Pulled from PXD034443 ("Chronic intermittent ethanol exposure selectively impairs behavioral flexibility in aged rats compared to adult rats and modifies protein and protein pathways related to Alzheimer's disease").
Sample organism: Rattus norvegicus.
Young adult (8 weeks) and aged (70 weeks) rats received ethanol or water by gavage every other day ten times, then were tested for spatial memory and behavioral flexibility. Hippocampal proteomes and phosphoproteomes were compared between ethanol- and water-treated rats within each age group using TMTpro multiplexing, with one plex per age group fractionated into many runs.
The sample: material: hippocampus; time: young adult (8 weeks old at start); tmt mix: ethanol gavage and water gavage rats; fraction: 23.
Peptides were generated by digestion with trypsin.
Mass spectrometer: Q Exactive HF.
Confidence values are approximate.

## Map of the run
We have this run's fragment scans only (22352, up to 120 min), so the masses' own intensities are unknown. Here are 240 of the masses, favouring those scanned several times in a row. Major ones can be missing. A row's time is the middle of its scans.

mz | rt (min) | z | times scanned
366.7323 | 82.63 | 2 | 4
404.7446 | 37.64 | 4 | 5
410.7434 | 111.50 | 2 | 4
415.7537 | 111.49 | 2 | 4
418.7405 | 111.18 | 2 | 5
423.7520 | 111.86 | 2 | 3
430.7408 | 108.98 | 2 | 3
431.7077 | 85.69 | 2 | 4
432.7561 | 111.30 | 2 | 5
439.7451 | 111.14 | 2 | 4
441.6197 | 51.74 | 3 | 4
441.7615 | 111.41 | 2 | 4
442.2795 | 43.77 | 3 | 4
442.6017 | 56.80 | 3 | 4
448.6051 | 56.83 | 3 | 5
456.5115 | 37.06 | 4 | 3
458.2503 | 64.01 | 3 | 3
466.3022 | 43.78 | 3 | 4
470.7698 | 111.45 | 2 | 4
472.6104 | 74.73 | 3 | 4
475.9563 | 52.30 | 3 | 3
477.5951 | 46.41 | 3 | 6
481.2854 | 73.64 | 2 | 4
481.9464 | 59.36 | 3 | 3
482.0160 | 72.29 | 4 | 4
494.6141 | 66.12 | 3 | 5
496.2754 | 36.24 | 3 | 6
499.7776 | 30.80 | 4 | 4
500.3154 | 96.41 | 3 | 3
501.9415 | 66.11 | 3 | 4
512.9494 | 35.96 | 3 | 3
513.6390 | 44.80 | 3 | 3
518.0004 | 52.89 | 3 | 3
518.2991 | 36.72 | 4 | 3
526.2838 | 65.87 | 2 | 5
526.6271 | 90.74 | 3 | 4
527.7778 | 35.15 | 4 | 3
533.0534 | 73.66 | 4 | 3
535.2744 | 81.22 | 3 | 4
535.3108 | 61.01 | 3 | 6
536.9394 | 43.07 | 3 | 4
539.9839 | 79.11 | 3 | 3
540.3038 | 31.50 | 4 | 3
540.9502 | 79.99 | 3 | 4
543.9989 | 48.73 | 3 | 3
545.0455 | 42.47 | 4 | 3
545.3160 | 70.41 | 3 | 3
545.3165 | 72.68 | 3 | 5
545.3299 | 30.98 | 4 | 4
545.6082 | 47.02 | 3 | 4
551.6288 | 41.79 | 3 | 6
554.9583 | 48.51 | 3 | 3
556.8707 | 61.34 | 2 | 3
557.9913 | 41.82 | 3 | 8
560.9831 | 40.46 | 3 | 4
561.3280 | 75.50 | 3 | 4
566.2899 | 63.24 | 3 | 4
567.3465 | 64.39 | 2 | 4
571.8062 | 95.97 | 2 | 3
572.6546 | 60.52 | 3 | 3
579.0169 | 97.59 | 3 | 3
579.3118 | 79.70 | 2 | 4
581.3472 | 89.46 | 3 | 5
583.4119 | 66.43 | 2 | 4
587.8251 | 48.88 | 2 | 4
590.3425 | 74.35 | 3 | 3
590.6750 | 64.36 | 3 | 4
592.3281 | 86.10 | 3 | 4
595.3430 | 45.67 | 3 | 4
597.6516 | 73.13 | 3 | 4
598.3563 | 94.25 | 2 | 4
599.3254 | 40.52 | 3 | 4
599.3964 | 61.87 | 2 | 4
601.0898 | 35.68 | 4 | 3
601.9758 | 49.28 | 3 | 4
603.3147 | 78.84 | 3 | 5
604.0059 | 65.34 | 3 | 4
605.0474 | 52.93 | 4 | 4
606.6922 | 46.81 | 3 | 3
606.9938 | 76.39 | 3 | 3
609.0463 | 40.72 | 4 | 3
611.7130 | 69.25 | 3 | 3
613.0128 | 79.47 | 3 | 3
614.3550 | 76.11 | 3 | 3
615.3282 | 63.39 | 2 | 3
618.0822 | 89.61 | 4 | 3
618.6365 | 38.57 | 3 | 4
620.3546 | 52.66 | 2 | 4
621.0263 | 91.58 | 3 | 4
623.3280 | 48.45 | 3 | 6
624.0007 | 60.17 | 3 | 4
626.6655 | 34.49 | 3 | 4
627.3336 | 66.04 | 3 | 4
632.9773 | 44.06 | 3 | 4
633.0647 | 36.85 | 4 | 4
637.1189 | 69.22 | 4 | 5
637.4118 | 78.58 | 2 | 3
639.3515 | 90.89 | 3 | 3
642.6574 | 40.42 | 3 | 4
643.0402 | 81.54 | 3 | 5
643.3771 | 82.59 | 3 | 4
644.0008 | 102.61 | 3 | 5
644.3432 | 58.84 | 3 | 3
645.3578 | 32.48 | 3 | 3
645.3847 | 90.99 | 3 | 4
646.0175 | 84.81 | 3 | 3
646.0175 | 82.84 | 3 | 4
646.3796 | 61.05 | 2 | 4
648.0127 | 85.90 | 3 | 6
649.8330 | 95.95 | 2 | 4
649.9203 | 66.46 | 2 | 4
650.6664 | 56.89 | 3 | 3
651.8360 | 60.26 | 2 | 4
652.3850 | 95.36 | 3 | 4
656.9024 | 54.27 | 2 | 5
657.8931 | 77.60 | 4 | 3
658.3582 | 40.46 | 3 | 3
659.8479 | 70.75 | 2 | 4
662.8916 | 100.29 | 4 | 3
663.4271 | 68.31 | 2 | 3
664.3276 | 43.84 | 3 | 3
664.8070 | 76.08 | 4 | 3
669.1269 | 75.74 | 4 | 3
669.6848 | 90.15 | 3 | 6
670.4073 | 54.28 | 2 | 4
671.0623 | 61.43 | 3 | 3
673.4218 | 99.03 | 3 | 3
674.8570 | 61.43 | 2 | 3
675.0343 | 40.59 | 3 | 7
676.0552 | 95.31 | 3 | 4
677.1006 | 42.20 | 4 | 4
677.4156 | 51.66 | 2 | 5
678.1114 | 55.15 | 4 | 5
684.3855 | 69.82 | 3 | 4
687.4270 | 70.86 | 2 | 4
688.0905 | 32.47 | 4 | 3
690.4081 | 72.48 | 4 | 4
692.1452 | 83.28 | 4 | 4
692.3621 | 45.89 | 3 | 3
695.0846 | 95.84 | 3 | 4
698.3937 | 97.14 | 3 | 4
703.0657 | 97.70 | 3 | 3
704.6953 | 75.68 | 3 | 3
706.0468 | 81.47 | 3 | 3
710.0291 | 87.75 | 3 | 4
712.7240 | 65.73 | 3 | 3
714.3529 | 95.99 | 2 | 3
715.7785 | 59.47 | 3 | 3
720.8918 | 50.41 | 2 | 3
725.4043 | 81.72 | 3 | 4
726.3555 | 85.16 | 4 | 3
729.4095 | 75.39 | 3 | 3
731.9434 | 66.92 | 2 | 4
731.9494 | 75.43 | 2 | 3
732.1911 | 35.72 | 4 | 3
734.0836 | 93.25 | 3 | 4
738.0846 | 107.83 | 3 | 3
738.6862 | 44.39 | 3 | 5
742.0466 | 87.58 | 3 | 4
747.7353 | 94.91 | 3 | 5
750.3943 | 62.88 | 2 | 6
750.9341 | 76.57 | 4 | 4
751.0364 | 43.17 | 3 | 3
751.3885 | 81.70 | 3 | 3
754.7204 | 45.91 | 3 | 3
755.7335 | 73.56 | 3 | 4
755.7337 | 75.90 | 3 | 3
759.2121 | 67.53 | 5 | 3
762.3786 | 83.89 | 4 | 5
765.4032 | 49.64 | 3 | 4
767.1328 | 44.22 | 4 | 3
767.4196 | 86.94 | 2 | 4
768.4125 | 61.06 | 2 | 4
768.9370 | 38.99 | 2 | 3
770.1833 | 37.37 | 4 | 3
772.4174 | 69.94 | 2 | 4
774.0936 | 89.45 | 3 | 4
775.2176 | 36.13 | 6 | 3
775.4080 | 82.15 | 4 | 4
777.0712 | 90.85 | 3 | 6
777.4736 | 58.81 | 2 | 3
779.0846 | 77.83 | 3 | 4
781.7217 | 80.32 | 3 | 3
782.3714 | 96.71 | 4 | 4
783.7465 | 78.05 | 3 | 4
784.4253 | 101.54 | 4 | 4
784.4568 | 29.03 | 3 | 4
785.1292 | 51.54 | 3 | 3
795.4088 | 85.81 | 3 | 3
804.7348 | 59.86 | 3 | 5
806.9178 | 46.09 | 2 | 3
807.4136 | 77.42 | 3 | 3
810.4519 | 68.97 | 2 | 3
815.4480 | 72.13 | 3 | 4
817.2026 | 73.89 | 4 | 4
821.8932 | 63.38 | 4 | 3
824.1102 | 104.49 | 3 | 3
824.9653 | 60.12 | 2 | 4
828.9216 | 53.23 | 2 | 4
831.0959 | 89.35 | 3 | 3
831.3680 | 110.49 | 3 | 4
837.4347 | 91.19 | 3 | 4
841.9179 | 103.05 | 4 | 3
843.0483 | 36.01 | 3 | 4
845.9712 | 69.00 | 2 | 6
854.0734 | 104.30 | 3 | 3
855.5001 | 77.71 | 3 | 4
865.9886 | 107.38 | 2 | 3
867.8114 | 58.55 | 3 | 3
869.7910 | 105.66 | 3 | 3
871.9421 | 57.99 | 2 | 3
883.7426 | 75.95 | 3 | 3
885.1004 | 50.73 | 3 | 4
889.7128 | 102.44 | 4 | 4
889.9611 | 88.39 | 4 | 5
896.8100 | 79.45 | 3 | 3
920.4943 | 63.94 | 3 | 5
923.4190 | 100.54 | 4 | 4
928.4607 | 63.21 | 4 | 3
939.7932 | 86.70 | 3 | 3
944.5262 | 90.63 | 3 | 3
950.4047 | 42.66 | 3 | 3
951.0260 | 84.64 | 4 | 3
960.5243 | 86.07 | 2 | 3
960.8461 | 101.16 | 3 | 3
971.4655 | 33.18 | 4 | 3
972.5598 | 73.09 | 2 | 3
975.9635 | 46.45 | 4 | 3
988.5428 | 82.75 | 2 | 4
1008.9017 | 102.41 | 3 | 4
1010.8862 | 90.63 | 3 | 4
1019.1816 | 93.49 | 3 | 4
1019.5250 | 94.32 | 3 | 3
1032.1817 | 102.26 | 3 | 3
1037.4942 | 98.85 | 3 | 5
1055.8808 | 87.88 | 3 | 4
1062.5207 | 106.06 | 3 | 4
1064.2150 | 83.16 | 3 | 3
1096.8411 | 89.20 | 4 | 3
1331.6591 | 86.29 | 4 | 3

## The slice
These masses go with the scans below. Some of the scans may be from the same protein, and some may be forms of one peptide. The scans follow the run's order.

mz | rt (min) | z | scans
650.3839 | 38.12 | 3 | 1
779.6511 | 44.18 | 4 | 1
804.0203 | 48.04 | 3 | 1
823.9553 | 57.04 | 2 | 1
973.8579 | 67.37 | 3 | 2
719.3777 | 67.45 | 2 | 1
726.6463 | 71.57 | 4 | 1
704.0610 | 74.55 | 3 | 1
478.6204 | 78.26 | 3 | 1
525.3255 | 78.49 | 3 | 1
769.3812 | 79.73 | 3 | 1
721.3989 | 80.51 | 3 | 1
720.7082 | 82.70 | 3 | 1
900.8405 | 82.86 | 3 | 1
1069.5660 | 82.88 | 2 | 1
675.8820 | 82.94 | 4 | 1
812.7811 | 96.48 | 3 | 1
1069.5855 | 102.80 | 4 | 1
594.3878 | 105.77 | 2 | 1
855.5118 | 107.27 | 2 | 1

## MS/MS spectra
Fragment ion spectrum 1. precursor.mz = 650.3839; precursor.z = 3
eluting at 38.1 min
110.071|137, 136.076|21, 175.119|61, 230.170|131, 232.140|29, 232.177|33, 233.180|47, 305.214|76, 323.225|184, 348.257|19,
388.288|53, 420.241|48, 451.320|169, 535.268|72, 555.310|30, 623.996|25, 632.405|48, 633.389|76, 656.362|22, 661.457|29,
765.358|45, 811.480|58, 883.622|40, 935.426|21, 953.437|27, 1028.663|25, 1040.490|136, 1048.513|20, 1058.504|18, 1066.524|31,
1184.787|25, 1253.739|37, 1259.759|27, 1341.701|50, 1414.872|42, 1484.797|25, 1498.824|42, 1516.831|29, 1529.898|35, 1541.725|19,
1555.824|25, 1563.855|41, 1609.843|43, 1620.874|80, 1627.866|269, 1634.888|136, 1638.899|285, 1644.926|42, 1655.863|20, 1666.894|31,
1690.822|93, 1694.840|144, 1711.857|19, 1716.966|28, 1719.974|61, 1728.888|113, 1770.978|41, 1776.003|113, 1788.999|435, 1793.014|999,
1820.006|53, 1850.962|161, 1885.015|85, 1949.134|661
Fragment annotation:
- 451.320: y1
- 883.622: y2
- 1184.787: y5
- 1414.872: y7
- 1529.898: y8
- 420.241: b1
- 535.268: b2
- 765.358: b4
- 953.437: b6
- 1066.524: b7
- 1498.824: b8
- 935.426: b6-H2O
- 1048.513: b7-H2O
- 1949.134: prec
- 305.214: cleaved tag
Putative IDs: {"[+304.2071]-DDTESTLK[+304.2071]K[+304.2071]": "90%"}

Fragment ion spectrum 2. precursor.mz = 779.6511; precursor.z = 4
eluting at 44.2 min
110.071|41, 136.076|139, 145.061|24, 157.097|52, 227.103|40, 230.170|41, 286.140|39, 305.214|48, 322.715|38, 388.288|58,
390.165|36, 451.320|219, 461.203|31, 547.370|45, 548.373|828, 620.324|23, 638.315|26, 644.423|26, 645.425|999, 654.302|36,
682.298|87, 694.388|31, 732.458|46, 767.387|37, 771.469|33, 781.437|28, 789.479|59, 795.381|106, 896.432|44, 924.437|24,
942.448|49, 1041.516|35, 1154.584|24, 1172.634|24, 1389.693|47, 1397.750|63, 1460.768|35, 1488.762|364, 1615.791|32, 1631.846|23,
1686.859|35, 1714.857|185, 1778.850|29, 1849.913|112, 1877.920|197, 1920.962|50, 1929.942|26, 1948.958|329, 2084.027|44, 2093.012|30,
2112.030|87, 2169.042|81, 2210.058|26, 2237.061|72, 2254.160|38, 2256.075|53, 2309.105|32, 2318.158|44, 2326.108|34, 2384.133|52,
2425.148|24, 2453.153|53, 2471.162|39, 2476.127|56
Fragment annotation:
- 451.320: y1
- 548.373: y2
- 645.425: y3
- 732.458: y4
- 789.479: y5
- 157.097: b2
- 286.140: b3
- 682.298: b6
- 795.381: b7
- 896.432: b8
- 1488.762: b10
- 1714.857: b12
- 1877.920: b13
- 1948.958: b14
- 2112.030: b15
- 2169.042: b16
- 2256.075: b17
- 2384.133: b19
- 2471.162: b20
- 771.469: y5-H2O
- 2309.105: b18-H2O
- 2453.153: b20-H2O
- 654.302: a6
- 767.387: a7
- 1460.768: a10
- 1686.859: a12
- 1920.962: a14
- 2084.027: a15
- 145.061: internal GS
- 227.103: internal PE
- 390.165: internal PEY
- 461.203: internal PEYA
- 694.388: internal TC[+57.0215]K[+304.2071]
- 110.071: imm(H)
- 136.076: imm(Y)
- 305.214: cleaved tag
Putative IDs: {"VGEVC[+57.0215]HITC[+57.0215]K[+304.2071]PEYAYGSAGSPPK[+304.2071]": "99%"}

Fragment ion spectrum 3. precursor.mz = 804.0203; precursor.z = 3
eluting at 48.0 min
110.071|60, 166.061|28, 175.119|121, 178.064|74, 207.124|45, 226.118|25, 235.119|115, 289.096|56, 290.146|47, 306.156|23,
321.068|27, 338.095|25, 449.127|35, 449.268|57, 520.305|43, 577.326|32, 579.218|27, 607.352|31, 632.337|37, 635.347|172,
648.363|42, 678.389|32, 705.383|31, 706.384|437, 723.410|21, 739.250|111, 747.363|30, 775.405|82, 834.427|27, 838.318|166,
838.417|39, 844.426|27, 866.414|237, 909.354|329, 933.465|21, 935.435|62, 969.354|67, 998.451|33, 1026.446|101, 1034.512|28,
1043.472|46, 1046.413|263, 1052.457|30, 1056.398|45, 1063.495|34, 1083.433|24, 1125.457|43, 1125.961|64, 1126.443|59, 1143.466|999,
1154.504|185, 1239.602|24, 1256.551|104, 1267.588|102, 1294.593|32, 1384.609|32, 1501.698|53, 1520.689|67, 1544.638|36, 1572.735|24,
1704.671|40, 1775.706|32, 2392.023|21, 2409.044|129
Fragment annotation:
- 175.119: y1
- 290.146: y2
- 579.218: y4
- 739.250: y5
- 838.318: y6
- 909.354: y7
- 1046.413: y8
- 1143.466: y9
- 1256.551: y10
- 1384.609: y11
- 1544.638: y12
- 1704.671: y13
- 1775.706: y14
- 449.268: b2
- 635.347: b3
- 706.384: b4
- 866.414: b5
- 1026.446: b6
- 1154.504: b7
- 1267.588: b8
- 1501.698: b10
- 1572.735: b11
- 1125.457: y9-H2O
- 1126.443: y9-NH3
- 607.352: a3
- 678.389: a4
- 838.417: a5
- 998.451: a6
- 207.124: internal PH-CO
- 235.119: internal PH
- 289.096: internal C[+57.0215]Q
- 306.156: internal PHA
- 321.068: internal C[+57.0215]C[+57.0215]
- 449.127: internal C[+57.0215]C[+57.0215]Q
- 110.071: imm(H)
Putative IDs: {"[+304.2071]-GSWAC[+57.0215]C[+57.0215]QLPHAVC[+57.0215]C[+57.0215]EDR": "99%"}

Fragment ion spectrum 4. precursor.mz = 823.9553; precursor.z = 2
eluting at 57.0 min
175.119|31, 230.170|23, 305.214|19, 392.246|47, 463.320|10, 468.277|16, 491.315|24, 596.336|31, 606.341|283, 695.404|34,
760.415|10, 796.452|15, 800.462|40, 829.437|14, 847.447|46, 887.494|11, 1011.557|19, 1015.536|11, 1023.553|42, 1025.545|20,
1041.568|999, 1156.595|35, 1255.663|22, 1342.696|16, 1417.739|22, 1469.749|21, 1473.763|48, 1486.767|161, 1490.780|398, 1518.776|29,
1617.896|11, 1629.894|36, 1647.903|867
Fragment annotation:
- 175.119: y1
- 800.462: y8
- 887.494: y9
- 1041.568: y11
- 1156.595: y12
- 1255.663: y13
- 392.246: b1
- 491.315: b2
- 606.341: b3
- 760.415: b5
- 847.447: b6
- 1015.536: b8
- 1023.553: y11-H2O
- 829.437: b6-H2O
- 463.320: a2
- 305.214: cleaved tag
Putative IDs: {"[+304.2071]-SVDPGSPASLSGLR": "99%"}

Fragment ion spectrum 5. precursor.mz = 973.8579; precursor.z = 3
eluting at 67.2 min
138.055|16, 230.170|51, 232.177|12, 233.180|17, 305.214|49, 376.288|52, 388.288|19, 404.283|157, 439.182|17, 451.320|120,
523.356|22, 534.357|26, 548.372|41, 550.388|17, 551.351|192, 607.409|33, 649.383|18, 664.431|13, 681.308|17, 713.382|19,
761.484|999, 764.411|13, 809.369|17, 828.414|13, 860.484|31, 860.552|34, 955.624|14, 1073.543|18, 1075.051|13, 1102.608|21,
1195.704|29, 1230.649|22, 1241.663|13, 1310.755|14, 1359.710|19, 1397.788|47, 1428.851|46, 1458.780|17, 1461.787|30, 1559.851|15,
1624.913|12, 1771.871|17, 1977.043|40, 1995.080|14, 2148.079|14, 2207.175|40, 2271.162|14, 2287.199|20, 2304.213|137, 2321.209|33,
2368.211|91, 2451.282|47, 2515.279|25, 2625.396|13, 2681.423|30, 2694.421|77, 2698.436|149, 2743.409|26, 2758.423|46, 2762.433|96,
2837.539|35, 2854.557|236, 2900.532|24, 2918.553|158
Fragment annotation:
- 451.320: y1
- 713.382: y3
- 828.414: y4
- 1461.787: y7
- 404.283: b1
- 551.351: b2
- 860.484: b5
- 1102.608: b7
- 1359.710: b9
- 1458.780: b10
- 2207.175: b14
- 534.357: y2-CH4SO
- 649.383: y3-CH4SO
- 764.411: y4-CH4SO
- 1310.755: y6-CH4SO
- 1397.788: y7-CH4SO
- 1624.913: y9-CH4SO
- 2304.213: b15-H2O
- 376.288: a1
- 523.356: a2
- 439.182: internal PPDE
- 681.308: internal PPDEIE
- 305.214: cleaved tag
Putative IDs: {"[+304.2071]-VFPPDEIEQVSNK[+304.2071]DDM[+15.9949]K[+304.2071]": "99%"}

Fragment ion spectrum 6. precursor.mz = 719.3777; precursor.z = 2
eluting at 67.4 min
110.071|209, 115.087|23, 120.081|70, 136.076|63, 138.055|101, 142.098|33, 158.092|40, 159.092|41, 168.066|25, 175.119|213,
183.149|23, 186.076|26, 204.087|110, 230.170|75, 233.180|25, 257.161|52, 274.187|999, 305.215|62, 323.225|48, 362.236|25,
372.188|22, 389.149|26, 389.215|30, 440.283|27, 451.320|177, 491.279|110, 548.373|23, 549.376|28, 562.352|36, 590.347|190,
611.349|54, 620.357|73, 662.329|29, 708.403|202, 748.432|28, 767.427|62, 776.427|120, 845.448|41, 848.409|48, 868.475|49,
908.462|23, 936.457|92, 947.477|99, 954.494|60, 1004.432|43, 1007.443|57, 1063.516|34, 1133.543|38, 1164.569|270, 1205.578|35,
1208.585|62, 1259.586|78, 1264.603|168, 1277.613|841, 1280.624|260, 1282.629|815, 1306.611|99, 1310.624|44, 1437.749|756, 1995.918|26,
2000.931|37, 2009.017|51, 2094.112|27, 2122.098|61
Fragment annotation:
- 175.119: y1
- 274.187: y2
- 389.215: y3
- 662.329: y5
- 848.409: y6
- 947.477: y7
- 362.236: b1
- 491.279: b2
- 590.347: b3
- 776.427: b4
- 936.457: b5
- 1164.569: b7
- 158.092: y1-NH3
- 257.161: y2-NH3
- 372.188: y3-NH3
- 562.352: a3
- 748.432: a4
- 908.462: a5
- 1437.749: prec
- 389.149: internal C[+57.0215]ID
- 159.092: imm(W)
- 305.215: cleaved tag
Putative IDs: {"[+304.2071]-GEVWC[+57.0215]IDVR": "99%"}

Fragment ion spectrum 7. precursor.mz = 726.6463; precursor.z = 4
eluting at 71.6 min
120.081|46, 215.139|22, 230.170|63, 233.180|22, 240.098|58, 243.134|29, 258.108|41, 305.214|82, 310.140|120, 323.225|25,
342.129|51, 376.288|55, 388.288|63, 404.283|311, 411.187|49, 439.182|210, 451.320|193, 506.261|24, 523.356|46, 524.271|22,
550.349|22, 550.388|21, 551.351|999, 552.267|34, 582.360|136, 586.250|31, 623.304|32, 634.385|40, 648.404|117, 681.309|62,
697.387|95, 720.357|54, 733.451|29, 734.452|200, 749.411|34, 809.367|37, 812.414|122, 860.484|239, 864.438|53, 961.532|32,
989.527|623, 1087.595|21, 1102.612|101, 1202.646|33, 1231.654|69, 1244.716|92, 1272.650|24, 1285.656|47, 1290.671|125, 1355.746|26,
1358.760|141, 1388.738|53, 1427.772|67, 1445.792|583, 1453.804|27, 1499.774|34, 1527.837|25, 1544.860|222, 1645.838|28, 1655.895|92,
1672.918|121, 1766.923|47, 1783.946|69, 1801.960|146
Compared with scan 5, the neutral mass is about 16.00 Da lighter. Recurring here: scan 5's b1, b2, b5, b7 and y1. Moved by the same mass: that scan's y3 to 697.387, y4 to 812.414, y7 to 1445.792.
Fragment annotation:
- 451.320: y1
- 582.360: y2
- 697.387: y3
- 812.414: y4
- 1244.716: y5
- 1358.760: y6
- 1445.792: y7
- 1544.860: y8
- 1672.918: y9
- 1801.960: y10
- 404.283: b1
- 551.351: b2
- 648.404: b3
- 860.484: b5
- 989.527: b6
- 1102.612: b7
- 1231.654: b8
- 1427.772: y7-H2O
- 1527.837: y8-NH3
- 1655.895: y9-NH3
- 1783.946: y10-H2O
- 376.288: a1
- 523.356: a2
- 961.532: a6
- 215.139: internal EI-CO
- 240.098: internal EQ-H2O
- 243.134: internal EI
- 258.108: internal EQ
- 310.140: internal PPD
- 342.129: internal PDE
- 439.182: internal PPDE
- 552.267: internal PPDEI
- 634.385: internal SNK[+304.2071]
- 681.309: internal PPDEIE
- 733.451: internal VSNK[+304.2071]
- 749.411: internal SNK[+304.2071]D
- 120.081: imm(F)
- 305.214: cleaved tag
Putative IDs: {"[+304.2071]-VFPPDEIEQVSNK[+304.2071]DDMK[+304.2071]": "99%"}

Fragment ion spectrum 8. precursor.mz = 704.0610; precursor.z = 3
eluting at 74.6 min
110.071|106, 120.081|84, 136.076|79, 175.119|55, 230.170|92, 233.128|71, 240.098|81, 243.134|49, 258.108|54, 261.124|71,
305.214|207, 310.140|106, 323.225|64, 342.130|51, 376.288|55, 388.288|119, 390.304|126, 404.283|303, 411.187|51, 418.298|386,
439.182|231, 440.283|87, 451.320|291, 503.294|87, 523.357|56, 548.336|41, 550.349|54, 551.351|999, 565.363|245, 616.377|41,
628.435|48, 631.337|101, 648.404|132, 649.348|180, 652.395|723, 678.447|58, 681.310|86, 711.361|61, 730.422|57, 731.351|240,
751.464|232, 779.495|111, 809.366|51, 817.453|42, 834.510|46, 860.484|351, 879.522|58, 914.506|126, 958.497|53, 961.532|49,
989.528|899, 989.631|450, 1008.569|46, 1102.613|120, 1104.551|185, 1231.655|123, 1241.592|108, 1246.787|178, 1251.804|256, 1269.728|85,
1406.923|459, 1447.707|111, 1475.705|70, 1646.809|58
Against scan 7, this peptide measures about 793.39 Da lighter. The peaks in common include that scan's b1, b2, b3, b5, b6, b7, b8 and y1. Moved by the same mass: that scan's y6 to 565.363 (y2 here), y7 to 652.395 (y3 here), y8 to 751.464 (y4 here), y9 to 879.522 (y5 here), y10 to 1008.569 (y6 here).
Fragment annotation:
- 451.320: y1
- 565.363: y2
- 652.395: y3
- 751.464: y4
- 879.522: y5
- 1008.569: y6
- 404.283: b1
- 551.351: b2
- 648.404: b3
- 860.484: b5
- 989.528: b6
- 1102.613: b7
- 1231.655: b8
- 548.336: y2-NH3
- 376.288: a1
- 523.357: a2
- 961.532: a6
- 240.098: internal EQ-H2O
- 243.134: internal EI
- 258.108: internal EQ
- 310.140: internal PPD
- 342.130: internal PDE
- 439.182: internal PPDE
- 681.310: internal PPDEIE
- 120.081: imm(F)
- 305.214: cleaved tag
Putative IDs: {"[+304.2071]-VFPPDEIEQVSNK[+304.2071]": "99%"}

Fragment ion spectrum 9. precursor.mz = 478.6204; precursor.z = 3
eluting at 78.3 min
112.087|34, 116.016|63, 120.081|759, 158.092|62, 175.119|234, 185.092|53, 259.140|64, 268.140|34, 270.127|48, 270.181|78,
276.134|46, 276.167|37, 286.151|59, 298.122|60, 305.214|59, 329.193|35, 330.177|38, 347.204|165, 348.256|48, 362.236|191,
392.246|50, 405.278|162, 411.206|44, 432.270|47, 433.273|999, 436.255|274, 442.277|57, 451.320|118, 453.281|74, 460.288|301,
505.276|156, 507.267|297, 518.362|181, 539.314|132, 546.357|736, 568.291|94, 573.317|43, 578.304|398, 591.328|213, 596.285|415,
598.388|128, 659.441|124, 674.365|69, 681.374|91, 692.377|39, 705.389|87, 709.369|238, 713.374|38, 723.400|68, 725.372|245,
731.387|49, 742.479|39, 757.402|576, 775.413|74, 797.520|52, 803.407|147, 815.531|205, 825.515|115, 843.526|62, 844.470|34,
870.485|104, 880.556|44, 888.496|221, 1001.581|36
Fragment annotation:
- 175.119: y1
- 775.413: y7
- 888.496: y8
- 1001.581: y9
- 362.236: b1
- 433.273: b2
- 546.357: b3
- 659.441: b4
- 158.092: y1-NH3
- 757.402: y7-H2O
- 870.485: y8-H2O
- 405.278: a2
- 518.362: a3
- 112.087: imm(R-NH3)
- 120.081: imm(F)
- 305.214: cleaved tag
Putative IDs: {"[+304.2071]-GALLDPFAAVR": "35%"}
Probable co-eluting peptide: [+304.2071]-MC[+57.0215]LFAGFQR (3+), giving y4 507.267, y5 578.304, b2 596.285, b3 709.369, y6 725.372

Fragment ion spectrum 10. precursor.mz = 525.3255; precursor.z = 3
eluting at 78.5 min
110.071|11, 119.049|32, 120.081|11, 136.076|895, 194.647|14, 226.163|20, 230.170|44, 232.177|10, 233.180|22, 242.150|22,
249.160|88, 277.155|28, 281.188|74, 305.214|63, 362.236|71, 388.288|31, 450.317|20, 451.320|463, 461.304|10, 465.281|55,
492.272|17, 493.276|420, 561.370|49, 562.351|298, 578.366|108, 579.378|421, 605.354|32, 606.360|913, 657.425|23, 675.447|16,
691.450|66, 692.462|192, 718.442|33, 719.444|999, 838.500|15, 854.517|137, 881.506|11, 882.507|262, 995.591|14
Fragment annotation:
- 451.320: y1
- 226.163: y1²⁺
- 579.378: y2
- 692.462: y3
- 362.236: b1
- 493.276: b2
- 606.360: b3
- 719.444: b4
- 882.507: b5
- 995.591: b6
- 561.370: y2-H2O
- 562.351: y2-NH3
- 838.500: y4-NH3
- 465.281: a2
- 578.366: a3
- 691.450: a4
- 854.517: a5
- 242.150: internal LQ
- 249.160: internal LY-CO
- 277.155: internal LY
- 136.076: imm(Y)
- 305.214: cleaved tag
Putative IDs: {"[+304.2071]-GMILYLQK[+304.2071]": "99%"}

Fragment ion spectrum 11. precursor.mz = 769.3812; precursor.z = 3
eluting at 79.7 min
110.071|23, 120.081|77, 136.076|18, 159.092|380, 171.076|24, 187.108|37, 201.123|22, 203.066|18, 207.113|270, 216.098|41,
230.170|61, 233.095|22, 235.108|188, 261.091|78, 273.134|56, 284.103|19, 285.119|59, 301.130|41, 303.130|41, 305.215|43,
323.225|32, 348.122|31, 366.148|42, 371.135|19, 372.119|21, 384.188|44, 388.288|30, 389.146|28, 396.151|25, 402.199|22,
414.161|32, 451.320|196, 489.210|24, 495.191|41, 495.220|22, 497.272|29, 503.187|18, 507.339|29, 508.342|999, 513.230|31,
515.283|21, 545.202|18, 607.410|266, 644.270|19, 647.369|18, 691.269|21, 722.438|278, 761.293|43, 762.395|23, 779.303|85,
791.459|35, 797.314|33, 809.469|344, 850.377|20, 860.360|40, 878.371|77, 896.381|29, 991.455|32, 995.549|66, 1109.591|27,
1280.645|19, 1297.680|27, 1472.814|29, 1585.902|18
Fragment annotation:
- 451.320: y1
- 508.342: y2
- 607.410: y3
- 722.438: y4
- 809.469: y5
- 995.549: y6
- 1109.591: y7
- 1297.680: y9
- 235.108: b2
- 366.148: b3
- 495.191: b4
- 797.314: b8
- 896.381: b9
- 791.459: y5-H2O
- 1280.645: y9-NH3
- 779.303: b8-H2O
- 878.371: b9-H2O
- 991.455: b10-H2O
- 207.113: a2
- 201.123: internal TV
- 203.066: internal SD
- 216.098: internal TN
- 233.095: internal ME-CO
- 261.091: internal ME
- 273.134: internal NW-CO
- 285.119: internal STN-H2O
- 301.130: internal NW
- 303.130: internal STN
- 348.122: internal MES
- 371.135: internal WSD-H2O
- 389.146: internal WSD
- 489.210: internal STNW
- 503.187: internal NWSD
- 120.081: imm(F)
- 159.092: imm(W)
- 305.215: cleaved tag
Putative IDs: {"SFMESGGTVLSTNWSDVGK[+304.2071]": "99%"}

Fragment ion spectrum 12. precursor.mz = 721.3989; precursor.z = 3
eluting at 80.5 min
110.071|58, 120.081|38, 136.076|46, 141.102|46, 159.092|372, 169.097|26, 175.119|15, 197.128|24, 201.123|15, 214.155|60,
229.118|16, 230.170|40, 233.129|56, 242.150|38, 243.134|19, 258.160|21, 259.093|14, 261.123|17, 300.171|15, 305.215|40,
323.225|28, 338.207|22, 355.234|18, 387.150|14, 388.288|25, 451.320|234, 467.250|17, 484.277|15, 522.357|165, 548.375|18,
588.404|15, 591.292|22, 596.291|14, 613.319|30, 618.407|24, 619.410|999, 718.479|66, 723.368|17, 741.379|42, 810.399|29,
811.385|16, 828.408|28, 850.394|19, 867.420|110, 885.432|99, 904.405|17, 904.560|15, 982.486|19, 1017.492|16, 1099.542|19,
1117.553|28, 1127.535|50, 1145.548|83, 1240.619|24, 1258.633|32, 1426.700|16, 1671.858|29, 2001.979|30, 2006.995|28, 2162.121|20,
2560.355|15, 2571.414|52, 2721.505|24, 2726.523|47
Fragment annotation:
- 451.320: y1
- 522.357: y2
- 619.410: y3
- 718.479: y4
- 904.560: y5
- 242.150: b2
- 355.234: b3
- 484.277: b4
- 613.319: b5
- 741.379: b6
- 828.408: b7
- 885.432: b8
- 982.486: b9
- 1145.548: b10
- 1258.633: b11
- 338.207: b3-NH3
- 467.250: b4-NH3
- 596.291: b5-NH3
- 723.368: b6-H2O
- 810.399: b7-H2O
- 811.385: b7-NH3
- 867.420: b8-H2O
- 1127.535: b10-H2O
- 1240.619: b11-H2O
- 1426.700: b12-H2O
- 214.155: a2
- 1117.553: a10
- 141.102: internal PA-CO
- 169.097: internal PA
- 197.128: internal VP
- 233.129: internal PY-CO
- 243.134: internal IE
- 259.093: internal EE
- 261.123: internal PY
- 300.171: internal IW
- 387.150: internal EEQ
- 136.076: imm(Y)
- 159.092: imm(W)
- 305.215: cleaved tag
Putative IDs: {"QIIEEQSGPYIWVPAK[+304.2071]": "99%"}

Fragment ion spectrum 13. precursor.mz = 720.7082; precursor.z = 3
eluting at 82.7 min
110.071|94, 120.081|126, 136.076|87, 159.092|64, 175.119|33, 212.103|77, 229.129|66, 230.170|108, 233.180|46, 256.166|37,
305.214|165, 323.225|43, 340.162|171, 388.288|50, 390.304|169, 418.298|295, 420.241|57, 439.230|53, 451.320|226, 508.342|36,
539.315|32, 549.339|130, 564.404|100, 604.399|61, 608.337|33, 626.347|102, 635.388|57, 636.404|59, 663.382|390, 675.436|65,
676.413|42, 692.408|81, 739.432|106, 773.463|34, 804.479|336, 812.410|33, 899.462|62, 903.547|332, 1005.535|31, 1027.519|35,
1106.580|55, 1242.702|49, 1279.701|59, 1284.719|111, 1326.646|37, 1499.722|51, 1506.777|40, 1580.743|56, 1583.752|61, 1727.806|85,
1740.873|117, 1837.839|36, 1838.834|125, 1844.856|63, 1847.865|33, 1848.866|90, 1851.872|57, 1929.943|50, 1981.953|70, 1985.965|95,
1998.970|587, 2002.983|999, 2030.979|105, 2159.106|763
Fragment annotation:
- 451.320: y1
- 636.404: y3
- 1005.535: y6
- 1106.580: y7
- 1506.777: y11
- 1740.873: y13
- 420.241: b1
- 812.410: b5
- 626.347: a3
- 120.081: imm(F)
- 136.076: imm(Y)
- 305.214: cleaved tag
Putative IDs: {"[+304.2071]-DYASALETFAEGQK[+304.2071] with a sodium ion in place of a proton (+21.982 Da); the site is not settled": "40%"}

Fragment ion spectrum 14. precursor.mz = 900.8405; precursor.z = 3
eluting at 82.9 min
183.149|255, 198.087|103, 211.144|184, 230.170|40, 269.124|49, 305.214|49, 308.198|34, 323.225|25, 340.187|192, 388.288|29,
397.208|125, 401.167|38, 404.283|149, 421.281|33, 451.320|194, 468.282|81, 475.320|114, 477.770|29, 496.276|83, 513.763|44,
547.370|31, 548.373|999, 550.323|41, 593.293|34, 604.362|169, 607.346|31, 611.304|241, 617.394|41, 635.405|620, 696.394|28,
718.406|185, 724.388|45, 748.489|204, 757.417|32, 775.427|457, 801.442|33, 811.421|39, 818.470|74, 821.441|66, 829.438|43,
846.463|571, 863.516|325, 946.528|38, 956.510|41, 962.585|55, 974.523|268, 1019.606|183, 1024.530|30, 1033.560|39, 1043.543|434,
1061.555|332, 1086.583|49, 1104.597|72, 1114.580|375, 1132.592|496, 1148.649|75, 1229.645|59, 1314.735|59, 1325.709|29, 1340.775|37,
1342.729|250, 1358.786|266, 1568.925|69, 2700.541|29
Fragment annotation:
- 451.320: y1
- 548.373: y2
- 635.405: y3
- 748.489: y4
- 863.516: y5
- 962.585: y6
- 1019.606: y7
- 1148.649: y8
- 1358.786: y10
- 1568.925: y12
- 404.283: b1
- 475.320: b2
- 604.362: b3
- 718.406: b4
- 775.427: b5
- 846.463: b6
- 974.523: b7
- 1061.555: b8
- 1132.592: b9
- 1229.645: b10
- 1342.729: b11
- 617.394: y3-H2O
- 1340.775: y10-H2O
- 1104.597: y19-H2O²⁺
- 757.417: b5-H2O
- 829.438: b6-NH3
- 956.510: b7-H2O
- 1043.543: b8-H2O
- 1114.580: b9-H2O
- 1325.709: b11-NH3
- 818.470: a6
- 946.528: a7
- 1033.560: a8
- 1314.735: a11
- 183.149: internal PL-CO
- 211.144: internal PL
- 308.198: internal PLP
- 340.187: internal PLE
- 397.208: internal PLEG
- 401.167: internal EGVD
- 421.281: internal PLPL
- 496.276: internal PLEGV
- 550.323: internal PLPLE
- 607.346: internal PLPLEG
- 611.304: internal PLEGVD
- 305.214: cleaved tag
Putative IDs: {"[+304.2071]-VAENGAQSAPLPLEGVDISPK[+304.2071]": "99%"}

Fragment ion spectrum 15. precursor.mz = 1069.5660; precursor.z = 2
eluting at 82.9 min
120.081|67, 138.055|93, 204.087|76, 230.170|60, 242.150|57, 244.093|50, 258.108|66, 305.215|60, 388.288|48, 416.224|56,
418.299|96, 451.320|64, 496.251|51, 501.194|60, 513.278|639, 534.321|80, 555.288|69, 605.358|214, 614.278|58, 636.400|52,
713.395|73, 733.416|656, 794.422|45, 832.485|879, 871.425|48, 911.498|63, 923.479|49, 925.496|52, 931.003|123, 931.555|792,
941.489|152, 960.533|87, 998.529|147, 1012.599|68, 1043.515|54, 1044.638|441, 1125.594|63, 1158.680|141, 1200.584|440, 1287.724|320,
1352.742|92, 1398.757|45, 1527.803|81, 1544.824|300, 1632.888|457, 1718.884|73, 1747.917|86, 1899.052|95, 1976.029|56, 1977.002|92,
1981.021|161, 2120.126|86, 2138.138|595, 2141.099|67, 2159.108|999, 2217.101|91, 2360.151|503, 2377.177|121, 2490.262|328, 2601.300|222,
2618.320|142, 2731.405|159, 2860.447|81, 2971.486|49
Fragment annotation:
- 451.320: y1
- 636.400: y3
- 1718.884: y13
- 925.496: b6
- 2138.138: prec
- 120.081: imm(F)
- 305.215: cleaved tag
Putative IDs: {"[+304.2071]-DYASALETFAEGQK[+304.2071]": "90%"}

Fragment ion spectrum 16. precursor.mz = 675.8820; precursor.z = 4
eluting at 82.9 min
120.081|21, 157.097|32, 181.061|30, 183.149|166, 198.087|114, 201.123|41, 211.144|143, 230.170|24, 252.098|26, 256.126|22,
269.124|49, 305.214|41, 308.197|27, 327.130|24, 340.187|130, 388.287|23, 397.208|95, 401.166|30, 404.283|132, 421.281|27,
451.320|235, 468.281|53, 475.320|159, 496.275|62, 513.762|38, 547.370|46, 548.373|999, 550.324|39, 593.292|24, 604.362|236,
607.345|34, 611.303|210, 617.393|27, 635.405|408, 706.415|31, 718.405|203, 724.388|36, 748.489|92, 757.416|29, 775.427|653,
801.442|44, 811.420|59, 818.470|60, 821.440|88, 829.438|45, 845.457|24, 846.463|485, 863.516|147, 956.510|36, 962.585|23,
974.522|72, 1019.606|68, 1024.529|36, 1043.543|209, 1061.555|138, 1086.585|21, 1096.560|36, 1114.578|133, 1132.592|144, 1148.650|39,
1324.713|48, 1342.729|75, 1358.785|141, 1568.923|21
The same neutral mass as scan 14, at another charge and at about the same time. Shared peaks include scan 14's y3, y4, y5, y6, y7, y8, y10 and y12.
Fragment annotation:
- 451.320: y1
- 548.373: y2
- 635.405: y3
- 748.489: y4
- 863.516: y5
- 962.585: y6
- 1019.606: y7
- 1148.650: y8
- 1358.785: y10
- 1568.923: y12
- 404.283: b1
- 475.320: b2
- 604.362: b3
- 718.405: b4
- 775.427: b5
- 846.463: b6
- 974.522: b7
- 1061.555: b8
- 1132.592: b9
- 1342.729: b11
- 617.393: y3-H2O
- 757.416: b5-H2O
- 829.438: b6-NH3
- 956.510: b7-H2O
- 1043.543: b8-H2O
- 1114.578: b9-H2O
- 1324.713: b11-H2O
- 818.470: a6
- 157.097: internal GV
- 183.149: internal PL-CO
- 201.123: internal IS
- 211.144: internal PL
- 308.197: internal PLP
- 340.187: internal PLE
- 397.208: internal PLEG
- 401.166: internal EGVD
- 421.281: internal PLPL
- 496.275: internal PLEGV
- 550.324: internal PLPLE
- 607.345: internal PLPLEG
- 611.303: internal PLEGVD
- 305.214: cleaved tag
Putative IDs: {"[+304.2071]-VAENGAQSAPLPLEGVDISPK[+304.2071]": "99%"}

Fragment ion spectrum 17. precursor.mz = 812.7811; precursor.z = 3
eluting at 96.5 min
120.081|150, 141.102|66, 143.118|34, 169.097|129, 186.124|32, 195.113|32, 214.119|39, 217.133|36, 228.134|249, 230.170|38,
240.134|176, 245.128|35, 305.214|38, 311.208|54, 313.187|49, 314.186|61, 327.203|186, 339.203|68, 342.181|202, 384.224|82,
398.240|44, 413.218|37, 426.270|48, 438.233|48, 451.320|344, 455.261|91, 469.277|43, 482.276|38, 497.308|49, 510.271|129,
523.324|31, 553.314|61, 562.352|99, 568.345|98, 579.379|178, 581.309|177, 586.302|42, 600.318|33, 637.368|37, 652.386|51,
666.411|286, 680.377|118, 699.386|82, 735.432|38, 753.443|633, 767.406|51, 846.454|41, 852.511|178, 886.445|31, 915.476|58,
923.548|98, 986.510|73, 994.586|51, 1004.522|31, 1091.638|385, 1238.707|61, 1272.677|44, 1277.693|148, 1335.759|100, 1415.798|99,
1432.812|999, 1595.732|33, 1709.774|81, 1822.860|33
Fragment annotation:
- 451.320: y1
- 579.379: y2
- 666.411: y3
- 753.443: y4
- 852.511: y5
- 923.548: y6
- 994.586: y7
- 1091.638: y8
- 1238.707: y9
- 1335.759: y10
- 1432.812: y11
- 228.134: b2
- 327.203: b3
- 426.270: b4
- 497.308: b5
- 568.345: b6
- 699.386: b7
- 846.454: b8
- 1004.522: b10
- 562.352: y2-NH3
- 735.432: y4-H2O
- 915.476: b9-H2O
- 986.510: b10-H2O
- 141.102: internal AP-CO
- 169.097: internal AP
- 186.124: internal NV-CO
- 195.113: internal PP
- 214.119: internal NV
- 217.133: internal PF-CO
- 240.134: internal PAA
- 245.128: internal PF
- 313.187: internal NVV
- 339.203: internal PAAV
- 342.181: internal PPF
- 384.224: internal NVVA
- 413.218: internal APPF
- 510.271: internal PPFPA
- 581.309: internal PPFPAA
- 120.081: imm(F)
- 305.214: cleaved tag
Putative IDs: {"INVVAAMFSAPPFPAAVSSQK[+304.2071]": "99%"}

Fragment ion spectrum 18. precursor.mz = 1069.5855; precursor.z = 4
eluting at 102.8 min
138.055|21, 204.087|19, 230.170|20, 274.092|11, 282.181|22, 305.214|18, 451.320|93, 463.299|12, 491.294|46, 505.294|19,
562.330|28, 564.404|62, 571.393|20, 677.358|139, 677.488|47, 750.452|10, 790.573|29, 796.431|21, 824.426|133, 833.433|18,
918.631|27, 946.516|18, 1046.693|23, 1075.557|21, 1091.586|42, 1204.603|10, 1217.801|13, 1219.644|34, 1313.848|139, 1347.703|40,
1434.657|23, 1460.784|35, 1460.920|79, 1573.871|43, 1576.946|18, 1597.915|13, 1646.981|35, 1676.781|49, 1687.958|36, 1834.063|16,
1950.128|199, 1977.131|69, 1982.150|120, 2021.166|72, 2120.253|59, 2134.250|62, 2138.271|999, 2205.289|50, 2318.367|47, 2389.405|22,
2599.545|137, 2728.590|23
Fragment annotation:
- 571.393: y5
- 1597.915: y15
- 1950.128: y19
- 2021.166: y20
- 2134.250: y21
- 2205.289: y22
- 2318.367: y23
- 2389.405: y24
- 2599.545: y26
- 2728.590: y27
- 505.294: b2
- 833.433: b6
- 946.516: b7
- 1075.557: b8
- 1204.603: b9
- 1434.657: b11
- 1676.781: b13
- 282.181: internal PLA
- 305.214: cleaved tag
Putative IDs: {"[+304.2071]-EAPSGSLEEDDLEPLALALAPALAPAPAPRPPQDLIGLR": "90%"}

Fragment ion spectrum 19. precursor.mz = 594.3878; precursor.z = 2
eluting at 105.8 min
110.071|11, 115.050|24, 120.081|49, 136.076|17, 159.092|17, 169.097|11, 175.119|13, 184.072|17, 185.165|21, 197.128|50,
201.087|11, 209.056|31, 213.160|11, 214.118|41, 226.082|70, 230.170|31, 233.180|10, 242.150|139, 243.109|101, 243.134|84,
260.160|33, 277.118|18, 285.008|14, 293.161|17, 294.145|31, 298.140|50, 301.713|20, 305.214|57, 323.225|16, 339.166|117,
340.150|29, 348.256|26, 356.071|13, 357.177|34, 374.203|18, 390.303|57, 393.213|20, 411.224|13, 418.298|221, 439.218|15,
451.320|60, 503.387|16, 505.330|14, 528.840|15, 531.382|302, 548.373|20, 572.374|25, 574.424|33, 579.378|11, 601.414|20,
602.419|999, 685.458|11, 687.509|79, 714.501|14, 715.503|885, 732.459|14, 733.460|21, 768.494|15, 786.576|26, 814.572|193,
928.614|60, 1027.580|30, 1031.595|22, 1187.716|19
Fragment annotation:
- 260.160: y2
- 374.203: y3
- 418.298: b1
- 531.382: b2
- 602.419: b3
- 715.503: b4
- 814.572: b5
- 928.614: b6
- 242.150: y2-H2O
- 243.134: y2-NH3
- 357.177: y3-NH3
- 390.303: a1
- 503.387: a2
- 574.424: a3
- 687.509: a4
- 786.576: a5
- 185.165: internal LV-CO
- 213.160: internal LV
- 214.118: internal VN
- 243.109: internal NQ
- 305.214: cleaved tag
Putative IDs: {"[+304.2071]-LLALVNQL": "99%"}

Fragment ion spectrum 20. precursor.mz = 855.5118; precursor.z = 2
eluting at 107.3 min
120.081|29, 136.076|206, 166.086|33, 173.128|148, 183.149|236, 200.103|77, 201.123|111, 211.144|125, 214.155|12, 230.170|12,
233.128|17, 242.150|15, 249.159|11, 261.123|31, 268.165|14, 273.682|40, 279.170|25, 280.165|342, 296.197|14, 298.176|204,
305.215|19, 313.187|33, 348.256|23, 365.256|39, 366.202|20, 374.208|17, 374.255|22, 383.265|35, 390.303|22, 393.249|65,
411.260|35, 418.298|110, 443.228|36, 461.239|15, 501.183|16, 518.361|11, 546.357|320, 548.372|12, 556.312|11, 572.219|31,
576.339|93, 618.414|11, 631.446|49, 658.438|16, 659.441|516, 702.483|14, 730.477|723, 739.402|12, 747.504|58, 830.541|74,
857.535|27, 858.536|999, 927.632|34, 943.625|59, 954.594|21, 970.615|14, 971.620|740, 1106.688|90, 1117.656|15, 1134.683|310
Fragment annotation:
- 166.086: y1
- 279.170: y2
- 366.202: y3
- 576.339: y5
- 739.402: y6
- 418.298: b1
- 546.357: b2
- 659.441: b3
- 730.477: b4
- 858.536: b5
- 971.620: b6
- 1134.683: b7
- 954.594: b6-NH3
- 1117.656: b7-NH3
- 390.303: a1
- 518.361: a2
- 631.446: a3
- 702.483: a4
- 830.541: a5
- 943.625: a6
- 1106.688: a7
- 173.128: internal IS-CO
- 183.149: internal PI-CO
- 200.103: internal AQ
- 201.123: internal IS
- 211.144: internal PI
- 214.155: internal QI-CO
- 233.128: internal YP-CO
- 242.150: internal QI
- 261.123: internal YP
- 280.165: internal PIS-H2O
- 298.176: internal PIS
- 313.187: internal QIA
- 374.208: internal LYP
- 411.260: internal PISI
- 461.239: internal YPIS
- 120.081: imm(F)
- 136.076: imm(Y)
- 305.215: cleaved tag
Putative IDs: {"[+304.2071]-LQIAQLYPISIF": "99%"}

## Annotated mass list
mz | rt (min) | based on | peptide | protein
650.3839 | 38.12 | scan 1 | [+304.2071]-DDTESTLK[+304.2071]K[+304.2071] | Sympk
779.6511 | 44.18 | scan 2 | VGEVC[+57.0215]HITC[+57.0215]K[+304.2071]PEYAYGSAGSPPK[+304.2071] | Fkbp4
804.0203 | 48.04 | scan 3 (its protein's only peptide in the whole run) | [+304.2071]-GSWAC[+57.0215]C[+57.0215]QLPHAVC[+57.0215]C[+57.0215]EDR | Grn (rests on one peptide)
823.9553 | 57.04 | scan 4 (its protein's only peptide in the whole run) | [+304.2071]-SVDPGSPASLSGLR | Nherf2 (rests on one peptide)
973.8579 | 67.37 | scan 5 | [+304.2071]-VFPPDEIEQVSNK[+304.2071]DDM[+15.9949]K[+304.2071] | Mtch1
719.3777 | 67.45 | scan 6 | [+304.2071]-GEVWC[+57.0215]IDVR | Mipep
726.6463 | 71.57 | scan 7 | [+304.2071]-VFPPDEIEQVSNK[+304.2071]DDMK[+304.2071] | Mtch1
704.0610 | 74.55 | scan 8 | [+304.2071]-VFPPDEIEQVSNK[+304.2071] | Mtch1
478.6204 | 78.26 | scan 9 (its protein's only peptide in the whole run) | [+304.2071]-GALLDPFAAVR (only a guess) | Dnaaf5, if the peptide is right (rests on one peptide)
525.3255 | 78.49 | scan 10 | [+304.2071]-GMILYLQK[+304.2071] | Psd
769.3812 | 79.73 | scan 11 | SFMESGGTVLSTNWSDVGK[+304.2071] | Sugt1
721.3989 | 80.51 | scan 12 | QIIEEQSGPYIWVPAK[+304.2071] | Dlg1
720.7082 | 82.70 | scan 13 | [+304.2071]-DYASALETFAEGQK[+304.2071], carrying a sodium ion in place of a proton (+21.982 Da) at an undetermined site (only a guess) | Sugt1, if the peptide is right
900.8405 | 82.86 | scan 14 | [+304.2071]-VAENGAQSAPLPLEGVDISPK[+304.2071] | Fkbp4
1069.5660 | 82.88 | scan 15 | [+304.2071]-DYASALETFAEGQK[+304.2071] | Sugt1
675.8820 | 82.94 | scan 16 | [+304.2071]-VAENGAQSAPLPLEGVDISPK[+304.2071] | Fkbp4
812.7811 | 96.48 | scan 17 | INVVAAMFSAPPFPAAVSSQK[+304.2071] | Psd
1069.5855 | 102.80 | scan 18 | [+304.2071]-EAPSGSLEEDDLEPLALALAPALAPAPAPRPPQDLIGLR | Sympk
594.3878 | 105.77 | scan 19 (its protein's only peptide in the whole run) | [+304.2071]-LLALVNQL | Msh6 (rests on one peptide)
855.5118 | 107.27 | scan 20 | [+304.2071]-LQIAQLYPISIF | Dlg1

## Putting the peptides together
- Scans 1 and 18: 2 peptides of Symplekin scaffold protein (Sympk, A0A0G2K1E5). These scans cover residues 469-477 and 1228-1266 of its 1398 residues.
- Scans 2, 14 and 16: 2 peptides of Peptidyl-prolyl cis-trans isomerase FKBP4 (Fkbp4, Q9QVC8). These scans cover residues 8-28 and 99-121 of its 458 residues.
- Scans 5, 7 and 8: 2 peptides of Mitochondrial carrier homolog 1 (Mtch1, B0BN30). These scans cover residues 172-188 of its 389 residues.
- Scans 10 and 17: 2 peptides of PH and SEC7 domain-containing protein 1 (Psd, Q9ESQ7). These scans cover residues 417-424 and 489-509 of its 649 residues.
- Scans 11 and 15: 2 peptides of Protein SGT1 homolog (Sugt1, B0BN85). These scans cover residues 94-107 and 302-320 of its 336 residues. Scan 13 may belong here too.
- Scans 12 and 20: 2 peptides of Disks large homolog 1 (Dlg1, Q62696). These scans cover residues 825-836 and 893-908 of its 911 residues.